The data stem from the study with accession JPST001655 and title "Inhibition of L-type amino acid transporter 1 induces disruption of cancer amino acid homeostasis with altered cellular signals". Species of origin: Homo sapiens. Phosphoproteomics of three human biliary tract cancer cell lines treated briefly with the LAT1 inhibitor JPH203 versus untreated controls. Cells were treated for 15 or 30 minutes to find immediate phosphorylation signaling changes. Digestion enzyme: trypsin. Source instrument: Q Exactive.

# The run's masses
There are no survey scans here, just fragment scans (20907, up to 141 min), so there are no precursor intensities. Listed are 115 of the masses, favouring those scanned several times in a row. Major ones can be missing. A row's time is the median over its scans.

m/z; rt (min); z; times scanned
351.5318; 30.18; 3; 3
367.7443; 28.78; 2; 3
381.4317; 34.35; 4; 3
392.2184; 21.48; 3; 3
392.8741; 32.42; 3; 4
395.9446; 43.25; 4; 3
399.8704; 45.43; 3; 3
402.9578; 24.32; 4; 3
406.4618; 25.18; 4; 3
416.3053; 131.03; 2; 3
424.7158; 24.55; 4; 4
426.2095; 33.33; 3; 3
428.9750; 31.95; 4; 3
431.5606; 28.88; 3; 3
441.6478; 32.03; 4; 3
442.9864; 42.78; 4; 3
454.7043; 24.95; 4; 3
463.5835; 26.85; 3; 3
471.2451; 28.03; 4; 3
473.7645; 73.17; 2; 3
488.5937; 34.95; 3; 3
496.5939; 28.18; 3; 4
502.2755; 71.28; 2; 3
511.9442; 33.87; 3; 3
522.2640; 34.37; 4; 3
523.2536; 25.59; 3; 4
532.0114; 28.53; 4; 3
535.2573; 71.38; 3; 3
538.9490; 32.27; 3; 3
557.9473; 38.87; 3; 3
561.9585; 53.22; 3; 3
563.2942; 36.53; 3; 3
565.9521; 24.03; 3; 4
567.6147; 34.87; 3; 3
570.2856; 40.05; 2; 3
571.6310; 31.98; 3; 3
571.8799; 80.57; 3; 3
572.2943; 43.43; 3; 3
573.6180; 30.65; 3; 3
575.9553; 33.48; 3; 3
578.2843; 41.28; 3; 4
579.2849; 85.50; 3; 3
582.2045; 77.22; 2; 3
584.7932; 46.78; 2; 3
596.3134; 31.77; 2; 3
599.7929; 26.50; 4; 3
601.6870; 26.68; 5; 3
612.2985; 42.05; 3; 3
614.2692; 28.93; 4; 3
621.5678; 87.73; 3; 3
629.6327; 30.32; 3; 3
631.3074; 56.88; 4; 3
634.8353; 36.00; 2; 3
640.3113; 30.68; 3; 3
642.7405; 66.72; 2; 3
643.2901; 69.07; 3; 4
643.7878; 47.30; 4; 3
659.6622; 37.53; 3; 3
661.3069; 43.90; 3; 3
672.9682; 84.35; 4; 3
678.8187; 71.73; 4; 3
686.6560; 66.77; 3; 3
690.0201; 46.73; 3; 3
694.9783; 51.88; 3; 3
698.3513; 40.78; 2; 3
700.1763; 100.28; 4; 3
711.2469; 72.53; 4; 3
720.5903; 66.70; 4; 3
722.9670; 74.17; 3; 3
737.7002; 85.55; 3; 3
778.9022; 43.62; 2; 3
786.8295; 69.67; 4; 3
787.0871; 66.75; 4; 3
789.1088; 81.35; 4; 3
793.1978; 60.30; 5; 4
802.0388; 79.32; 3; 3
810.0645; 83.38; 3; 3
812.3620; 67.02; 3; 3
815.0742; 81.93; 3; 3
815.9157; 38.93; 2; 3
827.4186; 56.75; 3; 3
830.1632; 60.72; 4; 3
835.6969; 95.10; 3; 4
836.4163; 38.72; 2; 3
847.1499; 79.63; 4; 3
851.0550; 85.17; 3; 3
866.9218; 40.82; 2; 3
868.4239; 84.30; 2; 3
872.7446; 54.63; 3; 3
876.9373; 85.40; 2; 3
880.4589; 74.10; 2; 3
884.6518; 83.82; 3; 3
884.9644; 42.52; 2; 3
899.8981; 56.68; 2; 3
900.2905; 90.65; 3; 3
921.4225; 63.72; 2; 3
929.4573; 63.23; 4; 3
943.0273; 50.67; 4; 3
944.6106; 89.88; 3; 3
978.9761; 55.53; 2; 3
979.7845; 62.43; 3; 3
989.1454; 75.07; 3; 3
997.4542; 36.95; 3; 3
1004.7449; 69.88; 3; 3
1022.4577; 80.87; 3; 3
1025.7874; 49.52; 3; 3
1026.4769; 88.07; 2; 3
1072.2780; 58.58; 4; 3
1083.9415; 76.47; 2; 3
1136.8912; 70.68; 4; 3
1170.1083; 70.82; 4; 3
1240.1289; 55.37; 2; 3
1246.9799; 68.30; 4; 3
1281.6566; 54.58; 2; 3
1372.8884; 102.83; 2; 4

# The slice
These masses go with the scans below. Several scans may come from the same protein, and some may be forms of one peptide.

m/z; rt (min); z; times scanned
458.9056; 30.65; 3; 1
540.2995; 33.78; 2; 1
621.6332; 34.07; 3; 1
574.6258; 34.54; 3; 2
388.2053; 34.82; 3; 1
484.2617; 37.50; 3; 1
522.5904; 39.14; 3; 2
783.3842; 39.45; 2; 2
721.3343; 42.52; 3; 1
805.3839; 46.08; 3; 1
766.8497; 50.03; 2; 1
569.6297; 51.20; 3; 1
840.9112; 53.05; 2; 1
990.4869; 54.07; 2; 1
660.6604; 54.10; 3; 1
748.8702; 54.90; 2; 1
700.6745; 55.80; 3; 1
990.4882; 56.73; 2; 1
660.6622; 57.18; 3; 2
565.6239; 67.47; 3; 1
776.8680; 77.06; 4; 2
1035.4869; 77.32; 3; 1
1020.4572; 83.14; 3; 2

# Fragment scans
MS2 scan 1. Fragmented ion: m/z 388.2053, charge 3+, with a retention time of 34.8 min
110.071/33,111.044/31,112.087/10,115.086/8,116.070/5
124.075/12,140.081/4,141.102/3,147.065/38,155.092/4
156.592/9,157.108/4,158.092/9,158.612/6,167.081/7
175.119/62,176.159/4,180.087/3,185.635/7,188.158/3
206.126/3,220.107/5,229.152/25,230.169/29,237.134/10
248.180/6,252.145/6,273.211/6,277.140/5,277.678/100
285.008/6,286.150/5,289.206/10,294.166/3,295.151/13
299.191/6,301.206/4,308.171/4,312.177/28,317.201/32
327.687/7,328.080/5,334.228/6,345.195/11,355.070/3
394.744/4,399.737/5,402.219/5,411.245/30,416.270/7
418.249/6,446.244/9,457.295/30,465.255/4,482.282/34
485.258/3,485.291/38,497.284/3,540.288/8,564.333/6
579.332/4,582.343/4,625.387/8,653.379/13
Candidate: [TMT6plex]-SVS[Phospho]PAVHR selected as M+1
Certainty: 99%
Protein: DNA-binding protein RFX7 (RFX7, Q2KHR2)
Fragment annotation: y(1) 175.119; y(2) 312.177; y(2)^2 156.592; y(3) 411.245; y(3)^2 206.126; y(4) 482.282; y(5) 579.332; b(1) 317.201; b(2) 416.270; y(1)-18 157.108; y(1)-17 158.092; y(2)-18 294.166; y(2)-17 295.151; y(4)-17 465.255; b(3)-98 485.291; b(4)-98 582.343; b(5)-98 653.379; a(1) 289.206; VH internal 237.134; AVH internal 308.171; imm(H) 110.071; imm(R-17) 112.087; intact tag 230.169

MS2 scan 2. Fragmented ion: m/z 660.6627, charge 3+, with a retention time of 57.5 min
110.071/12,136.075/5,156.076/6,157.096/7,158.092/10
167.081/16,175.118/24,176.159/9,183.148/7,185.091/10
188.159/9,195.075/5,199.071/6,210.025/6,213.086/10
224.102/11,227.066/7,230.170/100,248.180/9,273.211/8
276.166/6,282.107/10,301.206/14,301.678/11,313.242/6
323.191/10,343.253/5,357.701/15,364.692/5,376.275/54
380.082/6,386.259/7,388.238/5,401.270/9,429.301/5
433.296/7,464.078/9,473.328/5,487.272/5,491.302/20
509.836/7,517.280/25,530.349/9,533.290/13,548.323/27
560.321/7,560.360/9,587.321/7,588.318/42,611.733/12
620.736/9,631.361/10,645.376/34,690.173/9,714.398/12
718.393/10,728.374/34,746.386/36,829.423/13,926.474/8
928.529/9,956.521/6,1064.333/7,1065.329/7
Candidate: [TMT6plex]-ASEAASPLPDS[Phospho]PGDK[TMT6plex]
Certainty: 99%
Protein: Tensin-3 (TNS3, Q68CZ2)
Fragment annotation: y(1) 376.275; y(2) 491.302; y(3) 548.323; y(4) 645.376; y(4)^2 323.191; b(1) 301.206; b(2) 388.238; b(3) 517.280; b(4) 588.318; b(6) 746.386; b(8) 956.521; y(5)-98 714.398; y(5)-98^2 357.701; y(6)-98 829.423; y(7)-98 926.474; b(6)-18 728.374; a(1) 273.211; a(4) 560.321; a(6) 718.393; a(8) 928.529; SP-28 internal 157.096; SP-18 internal 167.081; SP internal 185.091; PD internal 213.086; PDS[Phospho] internal 380.082; intact tag 230.170

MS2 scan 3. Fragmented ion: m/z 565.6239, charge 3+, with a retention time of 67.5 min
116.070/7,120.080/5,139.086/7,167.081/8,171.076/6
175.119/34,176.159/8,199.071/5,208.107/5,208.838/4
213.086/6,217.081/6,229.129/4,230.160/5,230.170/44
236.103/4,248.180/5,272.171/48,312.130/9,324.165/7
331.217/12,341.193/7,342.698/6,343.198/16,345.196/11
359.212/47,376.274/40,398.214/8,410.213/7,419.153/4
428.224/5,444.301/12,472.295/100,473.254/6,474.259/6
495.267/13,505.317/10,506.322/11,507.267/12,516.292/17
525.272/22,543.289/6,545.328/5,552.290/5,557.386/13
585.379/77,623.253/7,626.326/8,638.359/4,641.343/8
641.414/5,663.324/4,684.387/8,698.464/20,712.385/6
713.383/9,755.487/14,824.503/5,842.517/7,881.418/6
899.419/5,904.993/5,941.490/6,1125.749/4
Candidate: [TMT6plex]-ELILGSETPSS[Phospho]PR
Certainty: 95%
Protein: Adrenocortical dysplasia protein homolog (ACD, Q96AP0)
Fragment annotation: y(1) 175.119; y(2) 272.171; y(5) 623.253; y(5)^2 312.130; b(1) 359.212; b(2) 472.295; b(3) 585.379; b(4) 698.464; b(5) 755.487; b(6) 842.517; y(3)-98 341.193; y(4)-98 428.224; y(5)-98 525.272; y(6)-98 626.326; y(9)-98 899.419; b(6)-18 824.503; a(1) 331.217; a(2) 444.301; a(3) 557.386; SE-18 internal 199.071; SE internal 217.081; intact tag 230.170

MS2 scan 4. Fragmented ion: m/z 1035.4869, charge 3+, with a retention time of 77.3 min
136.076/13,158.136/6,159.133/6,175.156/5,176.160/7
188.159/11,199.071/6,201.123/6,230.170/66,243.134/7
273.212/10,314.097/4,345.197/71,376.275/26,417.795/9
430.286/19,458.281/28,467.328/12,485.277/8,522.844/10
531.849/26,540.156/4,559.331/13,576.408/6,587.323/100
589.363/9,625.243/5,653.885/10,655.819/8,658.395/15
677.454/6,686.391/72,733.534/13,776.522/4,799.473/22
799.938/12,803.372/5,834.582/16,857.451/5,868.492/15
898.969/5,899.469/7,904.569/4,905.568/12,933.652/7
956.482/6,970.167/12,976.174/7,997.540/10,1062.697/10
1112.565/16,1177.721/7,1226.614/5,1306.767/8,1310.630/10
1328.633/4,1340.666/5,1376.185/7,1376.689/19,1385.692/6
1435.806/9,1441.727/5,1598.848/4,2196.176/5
Candidate: [TMT6plex]-DIEVLS[Phospho]EDT[Phospho]DYEEDEVTK[TMT6plex]K[TMT6plex]
Certainty: 99%
Protein: AT-rich interactive domain-containing protein 4B (ARID4B, Q4LE39)
Fragment annotation: y(1) 376.275; y(2) 733.534; y(3) 834.582; y(3)^2 417.795; y(4) 933.652; y(4)^2 467.328; y(5) 1062.697; y(5)^2 531.849; y(6) 1177.721; y(6)^2 589.363; y(7) 1306.767; y(7)^2 653.885; y(8) 1435.806; y(9)^2 799.938; y(10)^2 857.451; b(1) 345.197; b(2) 458.281; b(3) 587.323; b(4) 686.391; b(5) 799.473; y(5)-18^2 522.844; y(11)-98^2 898.969; y(12)-98^2 956.482; b(6)-98 868.492; b(7)-98 997.540; b(8)-98 1112.565; a(2) 430.286; a(3) 559.331; a(4) 658.395; VT internal 201.123; IE internal 243.134; imm(Y) 136.076; intact tag 230.170; y(11)-98^2 iso1 899.469

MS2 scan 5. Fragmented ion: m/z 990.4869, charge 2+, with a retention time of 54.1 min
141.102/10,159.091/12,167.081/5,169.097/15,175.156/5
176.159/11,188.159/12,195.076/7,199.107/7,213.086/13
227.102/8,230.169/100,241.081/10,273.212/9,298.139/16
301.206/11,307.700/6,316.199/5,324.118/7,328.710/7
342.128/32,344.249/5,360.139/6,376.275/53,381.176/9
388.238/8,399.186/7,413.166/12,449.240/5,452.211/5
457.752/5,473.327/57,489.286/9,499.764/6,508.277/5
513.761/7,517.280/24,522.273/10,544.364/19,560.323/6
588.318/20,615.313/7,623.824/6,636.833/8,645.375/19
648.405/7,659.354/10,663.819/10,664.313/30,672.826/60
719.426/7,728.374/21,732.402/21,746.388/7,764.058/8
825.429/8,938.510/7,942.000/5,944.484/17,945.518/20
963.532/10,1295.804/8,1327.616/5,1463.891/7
The same neutral mass as scan 2, in a different charge state, but 3 min earlier. A modification may sit on another residue here, which would move the fragments between the two sites. Recurring here: that scan's b(1), b(2), b(3), b(4), y(1) and y(4).
Candidate: [TMT6plex]-ASEAAS[Phospho]PLPDSPGDK[TMT6plex]
Certainty: 99%
Protein: Tensin-3 (TNS3, Q68CZ2)
Fragment annotation: y(1) 376.275; y(4) 645.375; y(5) 732.402; y(7) 944.484; b(1) 301.206; b(2) 388.238; b(3) 517.280; b(4) 588.318; b(5) 659.354; b(6)-98 728.374; b(7)-98 825.429; b(8)-98 938.510; a(1) 273.212; a(3) 489.286; a(4) 560.323; intact tag 230.169

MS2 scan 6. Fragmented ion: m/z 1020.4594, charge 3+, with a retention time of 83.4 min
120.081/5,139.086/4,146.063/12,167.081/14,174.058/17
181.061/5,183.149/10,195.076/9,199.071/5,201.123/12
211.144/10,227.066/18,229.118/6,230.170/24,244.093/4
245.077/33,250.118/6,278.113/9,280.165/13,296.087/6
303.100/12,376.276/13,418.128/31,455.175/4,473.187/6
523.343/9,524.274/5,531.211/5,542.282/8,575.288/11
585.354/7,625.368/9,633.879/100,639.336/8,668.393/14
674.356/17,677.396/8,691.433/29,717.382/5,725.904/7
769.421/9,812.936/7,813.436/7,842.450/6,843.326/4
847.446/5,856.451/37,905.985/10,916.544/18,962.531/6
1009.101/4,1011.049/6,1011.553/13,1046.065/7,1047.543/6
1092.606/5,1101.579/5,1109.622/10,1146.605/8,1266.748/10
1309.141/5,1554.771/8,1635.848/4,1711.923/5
Candidate: [Acetyl]-MEDLDQS[Phospho]PLVSSSDS[Phospho]PPRPQPAFK[TMT6plex]
Certainty: 98%
Protein: Reticulon-4 (RTN4, Q9NQC3)
Fragment annotation: y(1) 376.276; y(2) 523.343; y(4) 691.433; y(6) 916.544; y(8)^2 585.354; y(9) 1266.748; y(9)^2 633.879; y(10)^2 717.382; b(1) 174.058; b(2) 303.100; b(3) 418.128; b(4) 531.211; y(9)-17^2 625.368; y(10)-98^2 668.393; y(11)-98^2 725.904; y(12)-98^2 769.421; y(13)-98^2 812.936; y(14)-98^2 856.451; y(15)-98^2 905.985; y(16)-98^2 962.531; y(17)-98^2 1011.049; b(7)-98 843.326; a(1) 146.063; PL-28 internal 183.149; DL-28 internal 201.123; PL internal 211.144; ED-18 internal 227.066; DL internal 229.118; DQ internal 244.093; ED internal 245.077; EDLD internal 473.187; imm(F) 120.081; intact tag 230.170; y(13)-98^2 iso1 813.436; y(17)-98^2 iso1 1011.553

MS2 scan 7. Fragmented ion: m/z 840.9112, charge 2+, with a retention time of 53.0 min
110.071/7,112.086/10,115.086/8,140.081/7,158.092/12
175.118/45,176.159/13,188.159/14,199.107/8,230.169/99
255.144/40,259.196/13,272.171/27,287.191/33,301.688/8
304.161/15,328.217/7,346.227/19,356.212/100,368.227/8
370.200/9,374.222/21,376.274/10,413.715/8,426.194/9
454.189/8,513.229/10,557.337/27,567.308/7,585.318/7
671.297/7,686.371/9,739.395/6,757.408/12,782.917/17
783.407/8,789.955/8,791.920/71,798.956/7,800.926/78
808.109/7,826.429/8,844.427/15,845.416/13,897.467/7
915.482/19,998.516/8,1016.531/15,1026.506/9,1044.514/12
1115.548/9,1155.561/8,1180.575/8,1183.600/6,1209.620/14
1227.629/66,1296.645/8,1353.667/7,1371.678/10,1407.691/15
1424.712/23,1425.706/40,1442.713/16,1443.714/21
Candidate: [TMT6plex]-GS[Phospho]PNTASAEATLPR
Certainty: 98%
Protein: Integrator complex assembly factor BRAT1 (BRAT1, Q6PJG6)
Fragment annotation: y(1) 175.118; y(2) 272.171; y(5) 557.337; y(6) 686.371; y(7) 757.408; y(9) 915.482; y(10) 1016.531; y(12) 1227.629; b(1) 287.191; b(2) 454.189; y(1)-17 158.092; y(2)-17 255.144; y(3)-17 368.227; y(10)-18 998.516; y(12)-18 1209.620; y(13)-98 1296.645; b(2)-98 356.212; b(4)-98 567.308; b(6)-98 739.395; b(7)-98 826.429; b(8)-98 897.467; b(9)-98 1026.506; a(1) 259.196; a(2) 426.194; p-98^2 791.920; imm(R-17) 112.086; intact tag 230.169

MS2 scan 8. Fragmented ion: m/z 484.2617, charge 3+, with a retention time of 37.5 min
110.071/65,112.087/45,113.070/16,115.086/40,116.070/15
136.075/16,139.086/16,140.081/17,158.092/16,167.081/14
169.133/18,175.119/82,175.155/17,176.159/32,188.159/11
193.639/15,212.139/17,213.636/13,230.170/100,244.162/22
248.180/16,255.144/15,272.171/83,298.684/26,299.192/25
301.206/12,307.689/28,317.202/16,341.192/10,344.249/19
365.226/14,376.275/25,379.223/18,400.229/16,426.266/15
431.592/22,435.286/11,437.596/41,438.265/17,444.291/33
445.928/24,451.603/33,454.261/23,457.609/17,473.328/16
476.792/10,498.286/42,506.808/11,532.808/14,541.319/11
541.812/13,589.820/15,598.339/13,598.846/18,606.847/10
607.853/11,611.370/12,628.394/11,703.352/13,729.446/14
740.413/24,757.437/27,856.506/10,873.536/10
Candidate: [TMT6plex]-RELEVRS[Phospho]PR
Certainty: 99%
Protein: Dolichol-phosphate mannosyltransferase subunit 1 (DPM1, O60762)
Fragment annotation: y(1) 175.119; y(2) 272.171; b(1)^2 193.639; b(3) 628.394; b(4) 757.437; b(4)^2 379.223; b(5) 856.506; b(6)^2 506.808; y(1)-17 158.092; y(2)-17 255.144; y(3)-98 341.192; y(5)-98^2 298.684; b(2)-17 498.286; b(3)-17 611.370; b(4)-17 740.413; b(7)-98^2 541.319; a(4) 729.446; p-98^3 451.603; imm(R-17) 112.087; intact tag 230.170

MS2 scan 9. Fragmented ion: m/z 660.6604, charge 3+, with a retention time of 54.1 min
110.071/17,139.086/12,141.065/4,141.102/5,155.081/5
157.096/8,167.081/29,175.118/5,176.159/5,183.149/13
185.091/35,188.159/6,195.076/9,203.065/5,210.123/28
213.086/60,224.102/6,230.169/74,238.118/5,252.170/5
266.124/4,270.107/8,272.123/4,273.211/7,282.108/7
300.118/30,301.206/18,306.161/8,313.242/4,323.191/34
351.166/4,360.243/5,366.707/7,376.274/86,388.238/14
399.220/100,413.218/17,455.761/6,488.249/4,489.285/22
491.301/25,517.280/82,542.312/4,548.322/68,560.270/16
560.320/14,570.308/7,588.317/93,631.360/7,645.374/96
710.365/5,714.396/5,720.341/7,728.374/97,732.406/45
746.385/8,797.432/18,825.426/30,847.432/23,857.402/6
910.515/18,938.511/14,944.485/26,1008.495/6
The same neutral mass as scan 5, in a different charge state and at about the same time. The peaks in common include that scan's b(1), b(2), b(3), b(4), y(1), y(4), y(5) and y(7).
Candidate: [TMT6plex]-ASEAAS[Phospho]PLPDSPGDK[TMT6plex]
Certainty: 99%
Protein: Tensin-3 (TNS3, Q68CZ2)
Fragment annotation: y(1) 376.274; y(2) 491.301; y(3) 548.322; y(4) 645.374; y(4)^2 323.191; y(5) 732.406; y(5)^2 366.707; y(6) 847.432; y(7) 944.485; b(1) 301.206; b(2) 388.238; b(3) 517.280; b(4) 588.317; y(5)-18 714.396; b(4)-18 570.308; b(6)-98 728.374; b(7)-98 825.426; b(8)-98 938.511; a(1) 273.211; a(2) 360.243; a(3) 489.285; a(4) 560.320; PG internal 155.081; SP-28 internal 157.096; SP-18 internal 167.081; SP internal 185.091; DS internal 203.065; PD internal 213.086; PGD internal 270.107; EAA internal 272.123; PDS-18 internal 282.108; PDS internal 300.118; intact tag 230.169

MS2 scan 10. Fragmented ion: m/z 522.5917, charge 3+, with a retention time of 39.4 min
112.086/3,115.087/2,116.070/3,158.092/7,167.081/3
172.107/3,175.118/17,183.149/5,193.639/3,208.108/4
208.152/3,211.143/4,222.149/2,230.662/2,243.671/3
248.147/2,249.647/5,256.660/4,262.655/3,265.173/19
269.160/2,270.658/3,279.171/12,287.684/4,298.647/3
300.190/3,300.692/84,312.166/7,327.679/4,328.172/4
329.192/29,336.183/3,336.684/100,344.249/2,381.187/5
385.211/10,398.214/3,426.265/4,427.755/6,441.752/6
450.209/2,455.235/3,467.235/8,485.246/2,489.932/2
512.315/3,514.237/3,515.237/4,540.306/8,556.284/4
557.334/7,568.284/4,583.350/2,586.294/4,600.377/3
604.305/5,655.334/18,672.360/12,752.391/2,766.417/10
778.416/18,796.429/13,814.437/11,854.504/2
Candidate: [TMT6plex]-RGNDPLTSS[Phospho]PGR
Certainty: 90%
Next best: [TMT6plex]-RGNDPLTS[Phospho]SPGR, 10%
The fragments leave the site open.
Protein: DNA replication licensing factor MCM2 (MCM2, P49736)
Fragment annotation, taking the likeliest candidate: y(1) 175.118; y(3) 329.192; b(1)^2 193.639; b(2)^2 222.149; b(3) 557.334; b(3)^2 279.171; b(4) 672.360; b(4)^2 336.684; b(5)^2 385.211; b(6)^2 441.752; y(1)-17 158.092; y(3)-17 312.166; y(4)-98 398.214; y(5)-98 485.246; y(6)-98 586.294; y(8)-98 796.429; b(2)-17 426.265; b(3)-17 540.306; b(3)-17^2 270.658; b(4)-17 655.334; b(4)-18^2 327.679; b(4)-17^2 328.172; b(5)-17 752.391; p-98^3 489.932; PL-28 internal 183.149; PL internal 211.143; imm(R-17) 112.086

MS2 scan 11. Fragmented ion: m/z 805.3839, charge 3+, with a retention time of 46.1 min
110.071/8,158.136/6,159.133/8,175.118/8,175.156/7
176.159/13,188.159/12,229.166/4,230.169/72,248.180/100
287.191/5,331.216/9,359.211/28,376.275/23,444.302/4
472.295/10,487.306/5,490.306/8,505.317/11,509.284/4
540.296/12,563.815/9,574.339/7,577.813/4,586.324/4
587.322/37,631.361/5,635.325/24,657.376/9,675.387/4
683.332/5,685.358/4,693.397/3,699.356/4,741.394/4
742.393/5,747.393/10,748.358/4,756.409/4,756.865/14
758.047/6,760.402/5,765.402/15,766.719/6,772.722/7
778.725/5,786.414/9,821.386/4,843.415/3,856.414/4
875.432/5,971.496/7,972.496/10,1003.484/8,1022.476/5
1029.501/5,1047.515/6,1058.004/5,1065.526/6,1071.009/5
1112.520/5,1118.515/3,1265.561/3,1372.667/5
Candidate: no peptide assigned

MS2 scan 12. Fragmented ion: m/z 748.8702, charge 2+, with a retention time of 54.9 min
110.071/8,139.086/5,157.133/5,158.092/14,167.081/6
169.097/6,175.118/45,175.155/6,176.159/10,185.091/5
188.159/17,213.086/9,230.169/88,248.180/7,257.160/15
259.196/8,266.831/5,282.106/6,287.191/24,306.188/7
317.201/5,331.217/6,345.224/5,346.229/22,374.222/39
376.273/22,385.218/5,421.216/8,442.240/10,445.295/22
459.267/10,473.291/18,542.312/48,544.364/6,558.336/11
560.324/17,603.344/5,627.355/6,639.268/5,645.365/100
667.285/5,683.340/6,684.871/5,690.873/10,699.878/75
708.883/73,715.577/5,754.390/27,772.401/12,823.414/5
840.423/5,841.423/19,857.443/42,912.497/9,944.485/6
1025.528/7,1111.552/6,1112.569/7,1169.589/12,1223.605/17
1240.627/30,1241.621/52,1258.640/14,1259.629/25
Candidate: [TMT6plex]-GSVS[Phospho]PDSVGGGLR
Certainty: 99%
Protein: Tensin-3 (TNS3, Q68CZ2)
Fragment annotation: y(1) 175.118; y(3) 345.224; y(5) 459.267; y(6) 558.336; y(7) 645.365; y(9) 857.443; b(1) 287.191; b(2) 374.222; b(3) 473.291; y(1)-17 158.092; y(4)-17 385.218; y(5)-17 442.240; y(7)-18 627.355; y(9)-17 840.423; y(11)-98 1025.528; y(12)-98 1112.569; b(4)-98 542.312; b(6)-98 754.390; b(7)-98 841.423; b(11)-98 1111.552; a(1) 259.196; a(2) 346.229; a(3) 445.295; p-98^2 699.878; PD-28 internal 185.091; PD internal 213.086; intact tag 230.169

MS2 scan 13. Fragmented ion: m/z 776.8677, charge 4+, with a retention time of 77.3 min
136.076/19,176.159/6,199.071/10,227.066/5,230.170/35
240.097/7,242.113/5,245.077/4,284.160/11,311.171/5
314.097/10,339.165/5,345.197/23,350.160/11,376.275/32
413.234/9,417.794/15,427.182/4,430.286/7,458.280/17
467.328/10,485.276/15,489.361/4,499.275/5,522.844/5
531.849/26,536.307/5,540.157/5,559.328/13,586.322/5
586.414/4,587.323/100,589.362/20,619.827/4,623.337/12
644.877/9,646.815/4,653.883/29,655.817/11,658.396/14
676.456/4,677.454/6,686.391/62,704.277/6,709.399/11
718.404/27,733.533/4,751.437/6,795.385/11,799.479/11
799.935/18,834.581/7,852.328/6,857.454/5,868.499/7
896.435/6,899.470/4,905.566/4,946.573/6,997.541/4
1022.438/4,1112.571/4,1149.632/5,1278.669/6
The same neutral mass as scan 4, in a different charge state and at about the same time. The peaks in common include that scan's y(3), y(3)^2, y(4)^2, y(5)^2, y(6)^2, y(7)^2, y(9)^2 and y(10)^2.
Candidate: [TMT6plex]-DIEVLS[Phospho]EDT[Phospho]DYEEDEVTK[TMT6plex]K[TMT6plex]
Certainty: 98%
Protein: AT-rich interactive domain-containing protein 4B (ARID4B, Q4LE39)
Fragment annotation: y(1) 376.275; y(2) 733.533; y(3) 834.581; y(3)^2 417.794; y(4)^2 467.328; y(5)^2 531.849; y(6)^2 589.362; y(7)^2 653.883; y(8)^2 718.404; y(9)^2 799.935; y(10)^2 857.454; b(1) 345.197; b(2) 458.280; b(3) 587.323; b(4) 686.391; b(5) 799.479; y(5)-18^2 522.844; y(7)-18^2 644.877; y(8)-18^2 709.399; b(6)-98 868.499; b(7)-98 997.541; b(8)-98 1112.571; a(2) 430.286; a(3) 559.328; a(4) 658.396; ED-18 internal 227.066; ED internal 245.077; imm(Y) 136.076; intact tag 230.170

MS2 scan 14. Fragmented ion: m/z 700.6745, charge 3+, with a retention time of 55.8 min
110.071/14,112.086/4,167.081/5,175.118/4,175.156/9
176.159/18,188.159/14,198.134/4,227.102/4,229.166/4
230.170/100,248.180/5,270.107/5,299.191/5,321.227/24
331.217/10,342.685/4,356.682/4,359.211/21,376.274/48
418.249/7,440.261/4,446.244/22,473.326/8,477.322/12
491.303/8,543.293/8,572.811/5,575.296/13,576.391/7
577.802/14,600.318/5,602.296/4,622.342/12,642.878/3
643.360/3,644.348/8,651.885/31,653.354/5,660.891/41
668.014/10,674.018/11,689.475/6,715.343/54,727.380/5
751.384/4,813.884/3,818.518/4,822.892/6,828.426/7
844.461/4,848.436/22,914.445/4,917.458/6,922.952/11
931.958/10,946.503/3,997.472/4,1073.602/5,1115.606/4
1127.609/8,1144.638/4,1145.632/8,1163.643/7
Candidate: [TMT6plex]-ESPGDLTRS[Phospho]PEMDK[TMT6plex]
Certainty: 95%
Protein: Zinc finger ZZ-type and EF-hand domain-containing protein 1 (ZZEF1, O43149)
Fragment annotation: y(1) 376.274; y(2) 491.303; y(3) 622.342; y(4) 751.384; y(5) 848.436; b(1) 359.211; b(2) 446.244; b(3) 543.293; b(4) 600.318; b(5) 715.343; b(6) 828.426; y(6)-98 917.458; y(9)-98^2 644.348; b(9)-98^2 577.802; b(13)-98^2 813.884; a(1) 331.217; a(2) 418.249; p-98^3 668.014; PGD internal 270.107; imm(R-17) 112.086; intact tag 230.170

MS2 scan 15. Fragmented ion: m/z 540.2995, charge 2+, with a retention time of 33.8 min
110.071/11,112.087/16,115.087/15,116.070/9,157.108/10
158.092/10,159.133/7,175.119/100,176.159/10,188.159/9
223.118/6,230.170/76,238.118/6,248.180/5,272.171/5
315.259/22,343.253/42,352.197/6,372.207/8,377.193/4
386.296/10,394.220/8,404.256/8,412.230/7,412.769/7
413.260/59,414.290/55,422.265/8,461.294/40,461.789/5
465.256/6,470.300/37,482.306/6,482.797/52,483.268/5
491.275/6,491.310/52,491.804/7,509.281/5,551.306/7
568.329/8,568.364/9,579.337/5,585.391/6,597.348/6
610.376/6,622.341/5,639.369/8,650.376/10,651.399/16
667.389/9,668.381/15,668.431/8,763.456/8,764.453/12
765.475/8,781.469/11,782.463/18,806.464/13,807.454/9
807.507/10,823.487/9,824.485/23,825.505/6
Candidate: [TMT6plex]-LAPGT[Phospho]RR
Certainty: 80%
Next best: something unlisted, 20%
Protein: Tensin-3 (TNS3, Q68CZ2) (or a close relative), if the peptide is right
Fragment annotation: y(1) 175.119; b(1) 343.253; b(2) 414.290; b(4) 568.364; y(1)-18 157.108; y(1)-17 158.092; y(5)-98 568.329; y(6)-98 639.369; b(5)-98 651.399; b(6)-98 807.507; b(6)-98^2 404.256; a(1) 315.259; a(2) 386.296; p-98^2 491.310; imm(R-17) 112.087; intact tag 230.170

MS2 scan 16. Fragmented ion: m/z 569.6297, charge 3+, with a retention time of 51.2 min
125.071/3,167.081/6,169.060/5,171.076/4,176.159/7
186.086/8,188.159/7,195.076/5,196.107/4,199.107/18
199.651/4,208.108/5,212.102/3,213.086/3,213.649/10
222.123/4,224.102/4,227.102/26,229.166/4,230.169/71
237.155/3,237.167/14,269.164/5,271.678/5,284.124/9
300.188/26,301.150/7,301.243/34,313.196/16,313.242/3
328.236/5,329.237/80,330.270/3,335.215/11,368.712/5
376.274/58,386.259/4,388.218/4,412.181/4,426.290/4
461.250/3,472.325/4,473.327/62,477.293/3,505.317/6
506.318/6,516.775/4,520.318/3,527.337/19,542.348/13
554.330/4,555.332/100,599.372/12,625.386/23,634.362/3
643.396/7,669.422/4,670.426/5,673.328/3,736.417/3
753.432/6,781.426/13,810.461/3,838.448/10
Candidate: [TMT6plex]-VPEPEGQTS[Phospho]PK[TMT6plex]
Certainty: 98%
Protein: PAN2-PAN3 deadenylation complex catalytic subunit PAN2 (PAN2, Q504Q3)
Fragment annotation: y(1) 376.274; y(2) 473.327; y(2)^2 237.167; b(1) 329.237; b(2) 426.290; b(3) 555.332; b(5) 781.426; b(6) 838.448; y(3)-98 542.348; y(3)-98^2 271.678; y(4)-98 643.396; a(1) 301.243; a(3) 527.337; a(5) 753.432; GQ internal 186.086; PE-28 internal 199.107; PE internal 227.102; PEG internal 284.124; PEGQ internal 412.181; intact tag 230.169

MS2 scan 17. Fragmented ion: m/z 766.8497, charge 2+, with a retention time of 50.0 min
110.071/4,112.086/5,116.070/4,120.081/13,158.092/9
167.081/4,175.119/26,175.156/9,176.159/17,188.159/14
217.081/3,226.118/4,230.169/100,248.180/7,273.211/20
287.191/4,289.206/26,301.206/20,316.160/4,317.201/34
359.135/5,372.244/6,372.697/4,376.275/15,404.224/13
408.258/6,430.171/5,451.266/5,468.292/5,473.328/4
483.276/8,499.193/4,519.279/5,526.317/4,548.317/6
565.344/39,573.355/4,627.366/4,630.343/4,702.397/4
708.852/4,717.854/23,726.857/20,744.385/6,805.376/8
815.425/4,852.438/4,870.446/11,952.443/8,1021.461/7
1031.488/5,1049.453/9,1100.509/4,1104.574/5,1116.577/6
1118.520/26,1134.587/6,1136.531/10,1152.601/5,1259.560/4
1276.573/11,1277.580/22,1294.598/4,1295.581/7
Candidate: [TMT6plex]-SPS[Phospho]FGGASEASAR
Certainty: 95%
Protein: Trafficking protein particle complex subunit 12 (TRAPPC12, Q8WVT3)
Fragment annotation: y(1) 175.119; y(4) 404.224; y(9) 805.376; y(10) 952.443; b(1) 317.201; y(1)-17 158.092; y(3)-17 316.160; y(11)-98 1021.461; y(12)-98 1118.520; b(3)-98 483.276; b(4)-98 630.343; b(6)-98 744.385; b(7)-98 815.425; b(9)-98 1031.488; a(1) 289.206; p-98^2 717.854; imm(R-17) 112.086; imm(F) 120.081; intact tag 230.169

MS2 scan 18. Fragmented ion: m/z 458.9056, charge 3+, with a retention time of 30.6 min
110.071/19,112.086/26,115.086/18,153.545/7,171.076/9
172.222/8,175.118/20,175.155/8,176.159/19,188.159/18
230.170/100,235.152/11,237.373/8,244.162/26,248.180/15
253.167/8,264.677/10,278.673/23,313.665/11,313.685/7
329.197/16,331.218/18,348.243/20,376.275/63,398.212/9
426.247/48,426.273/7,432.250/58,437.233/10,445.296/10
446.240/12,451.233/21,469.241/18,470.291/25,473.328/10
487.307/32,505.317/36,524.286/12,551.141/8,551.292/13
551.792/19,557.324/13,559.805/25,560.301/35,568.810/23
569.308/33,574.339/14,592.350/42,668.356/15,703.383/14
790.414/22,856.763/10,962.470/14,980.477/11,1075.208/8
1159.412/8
Candidate: [TMT6plex]-TRS[Phospho]ESEK[TMT6plex]
Certainty: 95%
Protein: Histone-lysine N-methyltransferase NSD3 (NSD3, Q9BZ95) (or a close relative)
Fragment annotation: y(1) 376.275; y(2) 505.317; y(3) 592.350; b(1) 331.218; b(2)^2 244.162; y(2)-18 487.307; y(3)-18 574.339; y(4)-18 703.383; y(5)-98 790.414; b(2)-17 470.291; b(3)-98^2 278.673; b(6)-98^2 451.233; p-98^3 426.247; imm(R-17) 112.086; intact tag 230.170

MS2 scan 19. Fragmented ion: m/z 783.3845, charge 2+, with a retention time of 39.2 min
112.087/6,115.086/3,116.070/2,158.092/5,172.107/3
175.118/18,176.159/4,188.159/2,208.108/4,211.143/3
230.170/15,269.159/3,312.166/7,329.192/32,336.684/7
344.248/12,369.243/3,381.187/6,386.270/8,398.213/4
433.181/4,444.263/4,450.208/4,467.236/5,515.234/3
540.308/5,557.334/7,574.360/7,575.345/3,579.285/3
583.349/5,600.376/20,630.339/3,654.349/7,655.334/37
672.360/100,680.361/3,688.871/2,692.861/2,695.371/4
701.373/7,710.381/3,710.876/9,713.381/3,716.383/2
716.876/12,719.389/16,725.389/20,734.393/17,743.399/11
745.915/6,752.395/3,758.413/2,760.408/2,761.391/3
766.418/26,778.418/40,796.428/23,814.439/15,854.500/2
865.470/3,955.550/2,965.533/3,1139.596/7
The same neutral mass as scan 10, at another charge and at about the same time. Recurring here: that scan's b(3), b(4), y(1) and y(3).
Candidate: [TMT6plex]-RGNDPLTSS[Phospho]PGR
Certainty: 85%
Next best: [TMT6plex]-RGNDPLT[Phospho]SSPGR, 5%; [TMT6plex]-RGNDPLTS[Phospho]SPGR, 5%
The fragments leave the site open.
Protein: DNA replication licensing factor MCM2 (MCM2, P49736)
Fragment annotation, taking the likeliest candidate: y(1) 175.118; y(3) 329.192; b(1) 386.270; b(3) 557.334; b(4) 672.360; y(1)-17 158.092; y(3)-17 312.166; y(4)-98 398.213; y(8)-98 796.428; b(3)-17 540.308; b(4)-18 654.349; b(4)-17 655.334; b(6)-17 865.470; b(7)-18 965.533; b(9)-98 1139.596; p-98^2 734.393; PL internal 211.143; imm(R-17) 112.087; intact tag 230.170

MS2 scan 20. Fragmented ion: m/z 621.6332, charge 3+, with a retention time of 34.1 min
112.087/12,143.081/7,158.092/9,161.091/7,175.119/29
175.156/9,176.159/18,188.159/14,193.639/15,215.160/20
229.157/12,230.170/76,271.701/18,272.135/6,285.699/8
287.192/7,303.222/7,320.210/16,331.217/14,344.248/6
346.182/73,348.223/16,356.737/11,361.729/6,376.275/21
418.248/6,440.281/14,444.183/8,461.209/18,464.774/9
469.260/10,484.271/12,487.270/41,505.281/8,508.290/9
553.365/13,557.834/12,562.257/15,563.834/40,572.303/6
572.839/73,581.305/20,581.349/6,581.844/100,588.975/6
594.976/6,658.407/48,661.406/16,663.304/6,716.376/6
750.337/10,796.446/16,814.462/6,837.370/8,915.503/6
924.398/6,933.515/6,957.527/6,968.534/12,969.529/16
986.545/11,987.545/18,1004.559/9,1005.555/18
Candidate: [TMT6plex]-RALST[Phospho]TSSSTTN[Deamidated]GNR
Certainty: 65%
Next best: something unlisted, 35%
Protein: Cerebral cavernous malformations 2 protein (CCM2, Q9BSQ5), if the peptide is right
Fragment annotation: y(1) 175.119; y(3) 346.182; y(4) 461.209; y(5) 562.257; y(6) 663.304; y(7) 750.337; y(8) 837.370; y(9) 924.398; b(1)^2 193.639; b(2)^2 229.157; b(3)^2 285.699; y(1)-17 158.092; y(2)-17 272.135; y(4)-17 444.183; b(2)-17 440.281; b(3)-17 553.365; b(4)-18^2 320.210; b(7)-98^2 464.774; b(8)-98^2 508.290; p-98^3 588.975; imm(R-17) 112.087; intact tag 230.170

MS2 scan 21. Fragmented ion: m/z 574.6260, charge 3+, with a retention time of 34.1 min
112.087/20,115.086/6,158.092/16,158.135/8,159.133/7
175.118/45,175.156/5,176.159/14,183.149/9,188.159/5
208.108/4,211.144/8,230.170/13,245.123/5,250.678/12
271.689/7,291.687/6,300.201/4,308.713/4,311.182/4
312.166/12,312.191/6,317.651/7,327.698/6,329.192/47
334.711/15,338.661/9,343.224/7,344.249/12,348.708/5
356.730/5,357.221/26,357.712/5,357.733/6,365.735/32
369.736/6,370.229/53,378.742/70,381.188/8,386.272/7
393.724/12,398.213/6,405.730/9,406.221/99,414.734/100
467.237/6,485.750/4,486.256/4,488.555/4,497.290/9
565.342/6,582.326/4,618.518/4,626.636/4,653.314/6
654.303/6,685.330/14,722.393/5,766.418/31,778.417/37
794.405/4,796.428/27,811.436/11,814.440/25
Against scan 19, the neutral mass is about 156.10 Da heavier. The peaks in common include that scan's b(1), y(1) and y(3).
Candidate: [TMT6plex]-RRGNDPLTSS[Phospho]PGR
Certainty: 95%
Protein: DNA replication licensing factor MCM2 (MCM2, P49736)
Fragment annotation: y(1) 175.118; y(3) 329.192; b(1) 386.272; b(2)^2 271.689; b(3)^2 300.201; b(4)^2 357.221; b(5)^2 414.734; y(1)-17 158.092; y(3)-18 311.182; y(3)-17 312.166; y(4)-98 398.213; y(8)-98 796.428; b(3)-17^2 291.687; b(4)-17^2 348.708; b(5)-17 811.436; b(5)-18^2 405.730; b(5)-17^2 406.221; PL-28 internal 183.149; PL internal 211.144; PLT internal 312.191; imm(R-17) 112.087; intact tag 230.170

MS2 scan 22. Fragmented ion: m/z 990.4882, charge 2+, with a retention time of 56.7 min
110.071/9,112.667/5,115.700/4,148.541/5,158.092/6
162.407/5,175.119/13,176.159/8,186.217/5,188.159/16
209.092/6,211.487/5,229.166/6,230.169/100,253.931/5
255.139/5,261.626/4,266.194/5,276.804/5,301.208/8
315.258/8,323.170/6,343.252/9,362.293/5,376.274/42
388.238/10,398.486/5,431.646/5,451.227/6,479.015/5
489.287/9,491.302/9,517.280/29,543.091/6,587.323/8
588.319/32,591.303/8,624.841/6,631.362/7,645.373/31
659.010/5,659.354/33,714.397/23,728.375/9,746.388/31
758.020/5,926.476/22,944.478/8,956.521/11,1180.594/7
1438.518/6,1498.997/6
The same neutral mass as scan 9, at another charge, but 3 min later. A modification may sit on another residue here, which would move the fragments between the two sites. The peaks in common include scan 9's b(1), b(2), b(3), b(4), y(1), y(2) and y(4).
Candidate: [TMT6plex]-ASEAASPLPDS[Phospho]PGDK[TMT6plex]
Certainty: 99%
Protein: Tensin-3 (TNS3, Q68CZ2)
Fragment annotation: y(1) 376.274; y(2) 491.302; y(4) 645.373; b(1) 301.208; b(2) 388.238; b(3) 517.280; b(4) 588.319; b(5) 659.354; b(6) 746.388; b(8) 956.521; y(5)-98 714.397; y(7)-98 926.476; b(6)-18 728.375; a(3) 489.287; a(5) 631.362; intact tag 230.169

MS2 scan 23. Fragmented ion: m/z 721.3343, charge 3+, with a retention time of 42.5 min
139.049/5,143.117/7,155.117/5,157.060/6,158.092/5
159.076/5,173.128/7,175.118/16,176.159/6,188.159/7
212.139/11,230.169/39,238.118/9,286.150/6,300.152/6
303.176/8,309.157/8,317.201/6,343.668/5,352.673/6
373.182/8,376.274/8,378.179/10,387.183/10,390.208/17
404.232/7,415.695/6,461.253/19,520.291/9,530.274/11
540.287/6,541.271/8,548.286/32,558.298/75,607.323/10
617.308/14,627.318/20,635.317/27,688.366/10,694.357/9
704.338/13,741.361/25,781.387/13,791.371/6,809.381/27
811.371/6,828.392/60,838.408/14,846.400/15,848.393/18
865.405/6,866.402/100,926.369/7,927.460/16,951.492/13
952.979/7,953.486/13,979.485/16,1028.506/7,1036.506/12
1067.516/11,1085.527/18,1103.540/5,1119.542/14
Candidate: [TMT6plex]-SSGSSSSGLGTVSNS[Phospho]PASQR
Certainty: 99%
Protein: Histone lysine demethylase PHF8 (PHF8, Q9UPP1)
Fragment annotation: y(1) 175.118; y(2) 303.176; y(3) 390.208; y(5) 558.298; y(8) 926.369; b(1) 317.201; b(2) 404.232; b(3) 461.253; b(4) 548.286; b(5) 635.317; b(7) 809.381; b(8) 866.402; b(9) 979.485; b(10) 1036.506; y(1)-17 158.092; y(2)-17 286.150; y(3)-17 373.182; y(5)-18 540.287; y(5)-17 541.271; y(6)-98 627.318; y(7)-98 741.361; y(8)-98 828.392; y(9)-98 927.460; y(10)-98 1028.506; y(11)-98 1085.527; b(4)-18 530.274; b(5)-18 617.308; b(6)-18 704.338; b(7)-18 791.371; b(8)-18 848.393; b(11)-18 1119.542; a(4) 520.291; a(5) 607.323; a(7) 781.387; a(8) 838.408; a(9) 951.492; GT internal 159.076; intact tag 230.169

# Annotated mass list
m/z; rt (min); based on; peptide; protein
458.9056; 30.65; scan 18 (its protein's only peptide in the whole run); [TMT6plex]-TRS[Phospho]ESEK[TMT6plex]; NSD3 (or a close relative) (rests on one peptide)
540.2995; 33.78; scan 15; [TMT6plex]-LAPGT[Phospho]RR (uncertain); TNS3 (or a close relative), if the peptide is right
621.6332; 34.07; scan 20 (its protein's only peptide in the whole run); [TMT6plex]-RALST[Phospho]TSSSTTN[Deamidated]GNR (uncertain); CCM2, if the peptide is right (rests on one peptide)
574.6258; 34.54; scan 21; [TMT6plex]-RRGNDPLTSS[Phospho]PGR; MCM2
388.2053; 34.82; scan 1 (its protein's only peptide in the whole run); [TMT6plex]-SVS[Phospho]PAVHR selected as M+1; RFX7 (rests on one peptide)
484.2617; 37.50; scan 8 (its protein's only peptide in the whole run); [TMT6plex]-RELEVRS[Phospho]PR; DPM1 (rests on one peptide)
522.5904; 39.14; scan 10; [TMT6plex]-RGNDPLTSS[Phospho]PGR (site uncertain); MCM2
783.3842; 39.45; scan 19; [TMT6plex]-RGNDPLTSS[Phospho]PGR (site uncertain); MCM2
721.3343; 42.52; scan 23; [TMT6plex]-SSGSSSSGLGTVSNS[Phospho]PASQR; PHF8
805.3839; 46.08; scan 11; unlabelled; -
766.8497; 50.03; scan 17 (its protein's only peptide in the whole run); [TMT6plex]-SPS[Phospho]FGGASEASAR; TRAPPC12 (rests on one peptide)
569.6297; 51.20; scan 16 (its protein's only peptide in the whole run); [TMT6plex]-VPEPEGQTS[Phospho]PK[TMT6plex]; PAN2 (rests on one peptide)
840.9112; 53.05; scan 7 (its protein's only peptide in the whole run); [TMT6plex]-GS[Phospho]PNTASAEATLPR; BRAT1 (rests on one peptide)
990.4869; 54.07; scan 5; [TMT6plex]-ASEAAS[Phospho]PLPDSPGDK[TMT6plex]; TNS3
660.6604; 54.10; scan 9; [TMT6plex]-ASEAAS[Phospho]PLPDSPGDK[TMT6plex]; TNS3
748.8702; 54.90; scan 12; [TMT6plex]-GSVS[Phospho]PDSVGGGLR; TNS3
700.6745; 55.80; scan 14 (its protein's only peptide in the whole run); [TMT6plex]-ESPGDLTRS[Phospho]PEMDK[TMT6plex]; ZZEF1 (rests on one peptide)
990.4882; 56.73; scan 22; [TMT6plex]-ASEAASPLPDS[Phospho]PGDK[TMT6plex]; TNS3
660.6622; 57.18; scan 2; [TMT6plex]-ASEAASPLPDS[Phospho]PGDK[TMT6plex]; TNS3
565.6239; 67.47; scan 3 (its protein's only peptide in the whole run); [TMT6plex]-ELILGSETPSS[Phospho]PR; ACD (rests on one peptide)
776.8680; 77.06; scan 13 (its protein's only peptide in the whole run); [TMT6plex]-DIEVLS[Phospho]EDT[Phospho]DYEEDEVTK[TMT6plex]K[TMT6plex]; ARID4B (rests on one peptide)
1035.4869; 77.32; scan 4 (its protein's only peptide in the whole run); [TMT6plex]-DIEVLS[Phospho]EDT[Phospho]DYEEDEVTK[TMT6plex]K[TMT6plex]; ARID4B (rests on one peptide)
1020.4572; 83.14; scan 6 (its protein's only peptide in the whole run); [Acetyl]-MEDLDQS[Phospho]PLVSSSDS[Phospho]PPRPQPAFK[TMT6plex]; RTN4 (rests on one peptide)

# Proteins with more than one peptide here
- Scans 2, 5, 9, 12 and 22: 2 peptides of Tensin-3 (TNS3, Q68CZ2). These scans cover residues 729-741 and 1144-1158 of its 1445 residues. Scan 15 may belong here too.
- Scans 10, 19 and 21: 2 peptides of DNA replication licensing factor MCM2 (MCM2, P49736). These scans cover residues 18-30 of its 904 residues.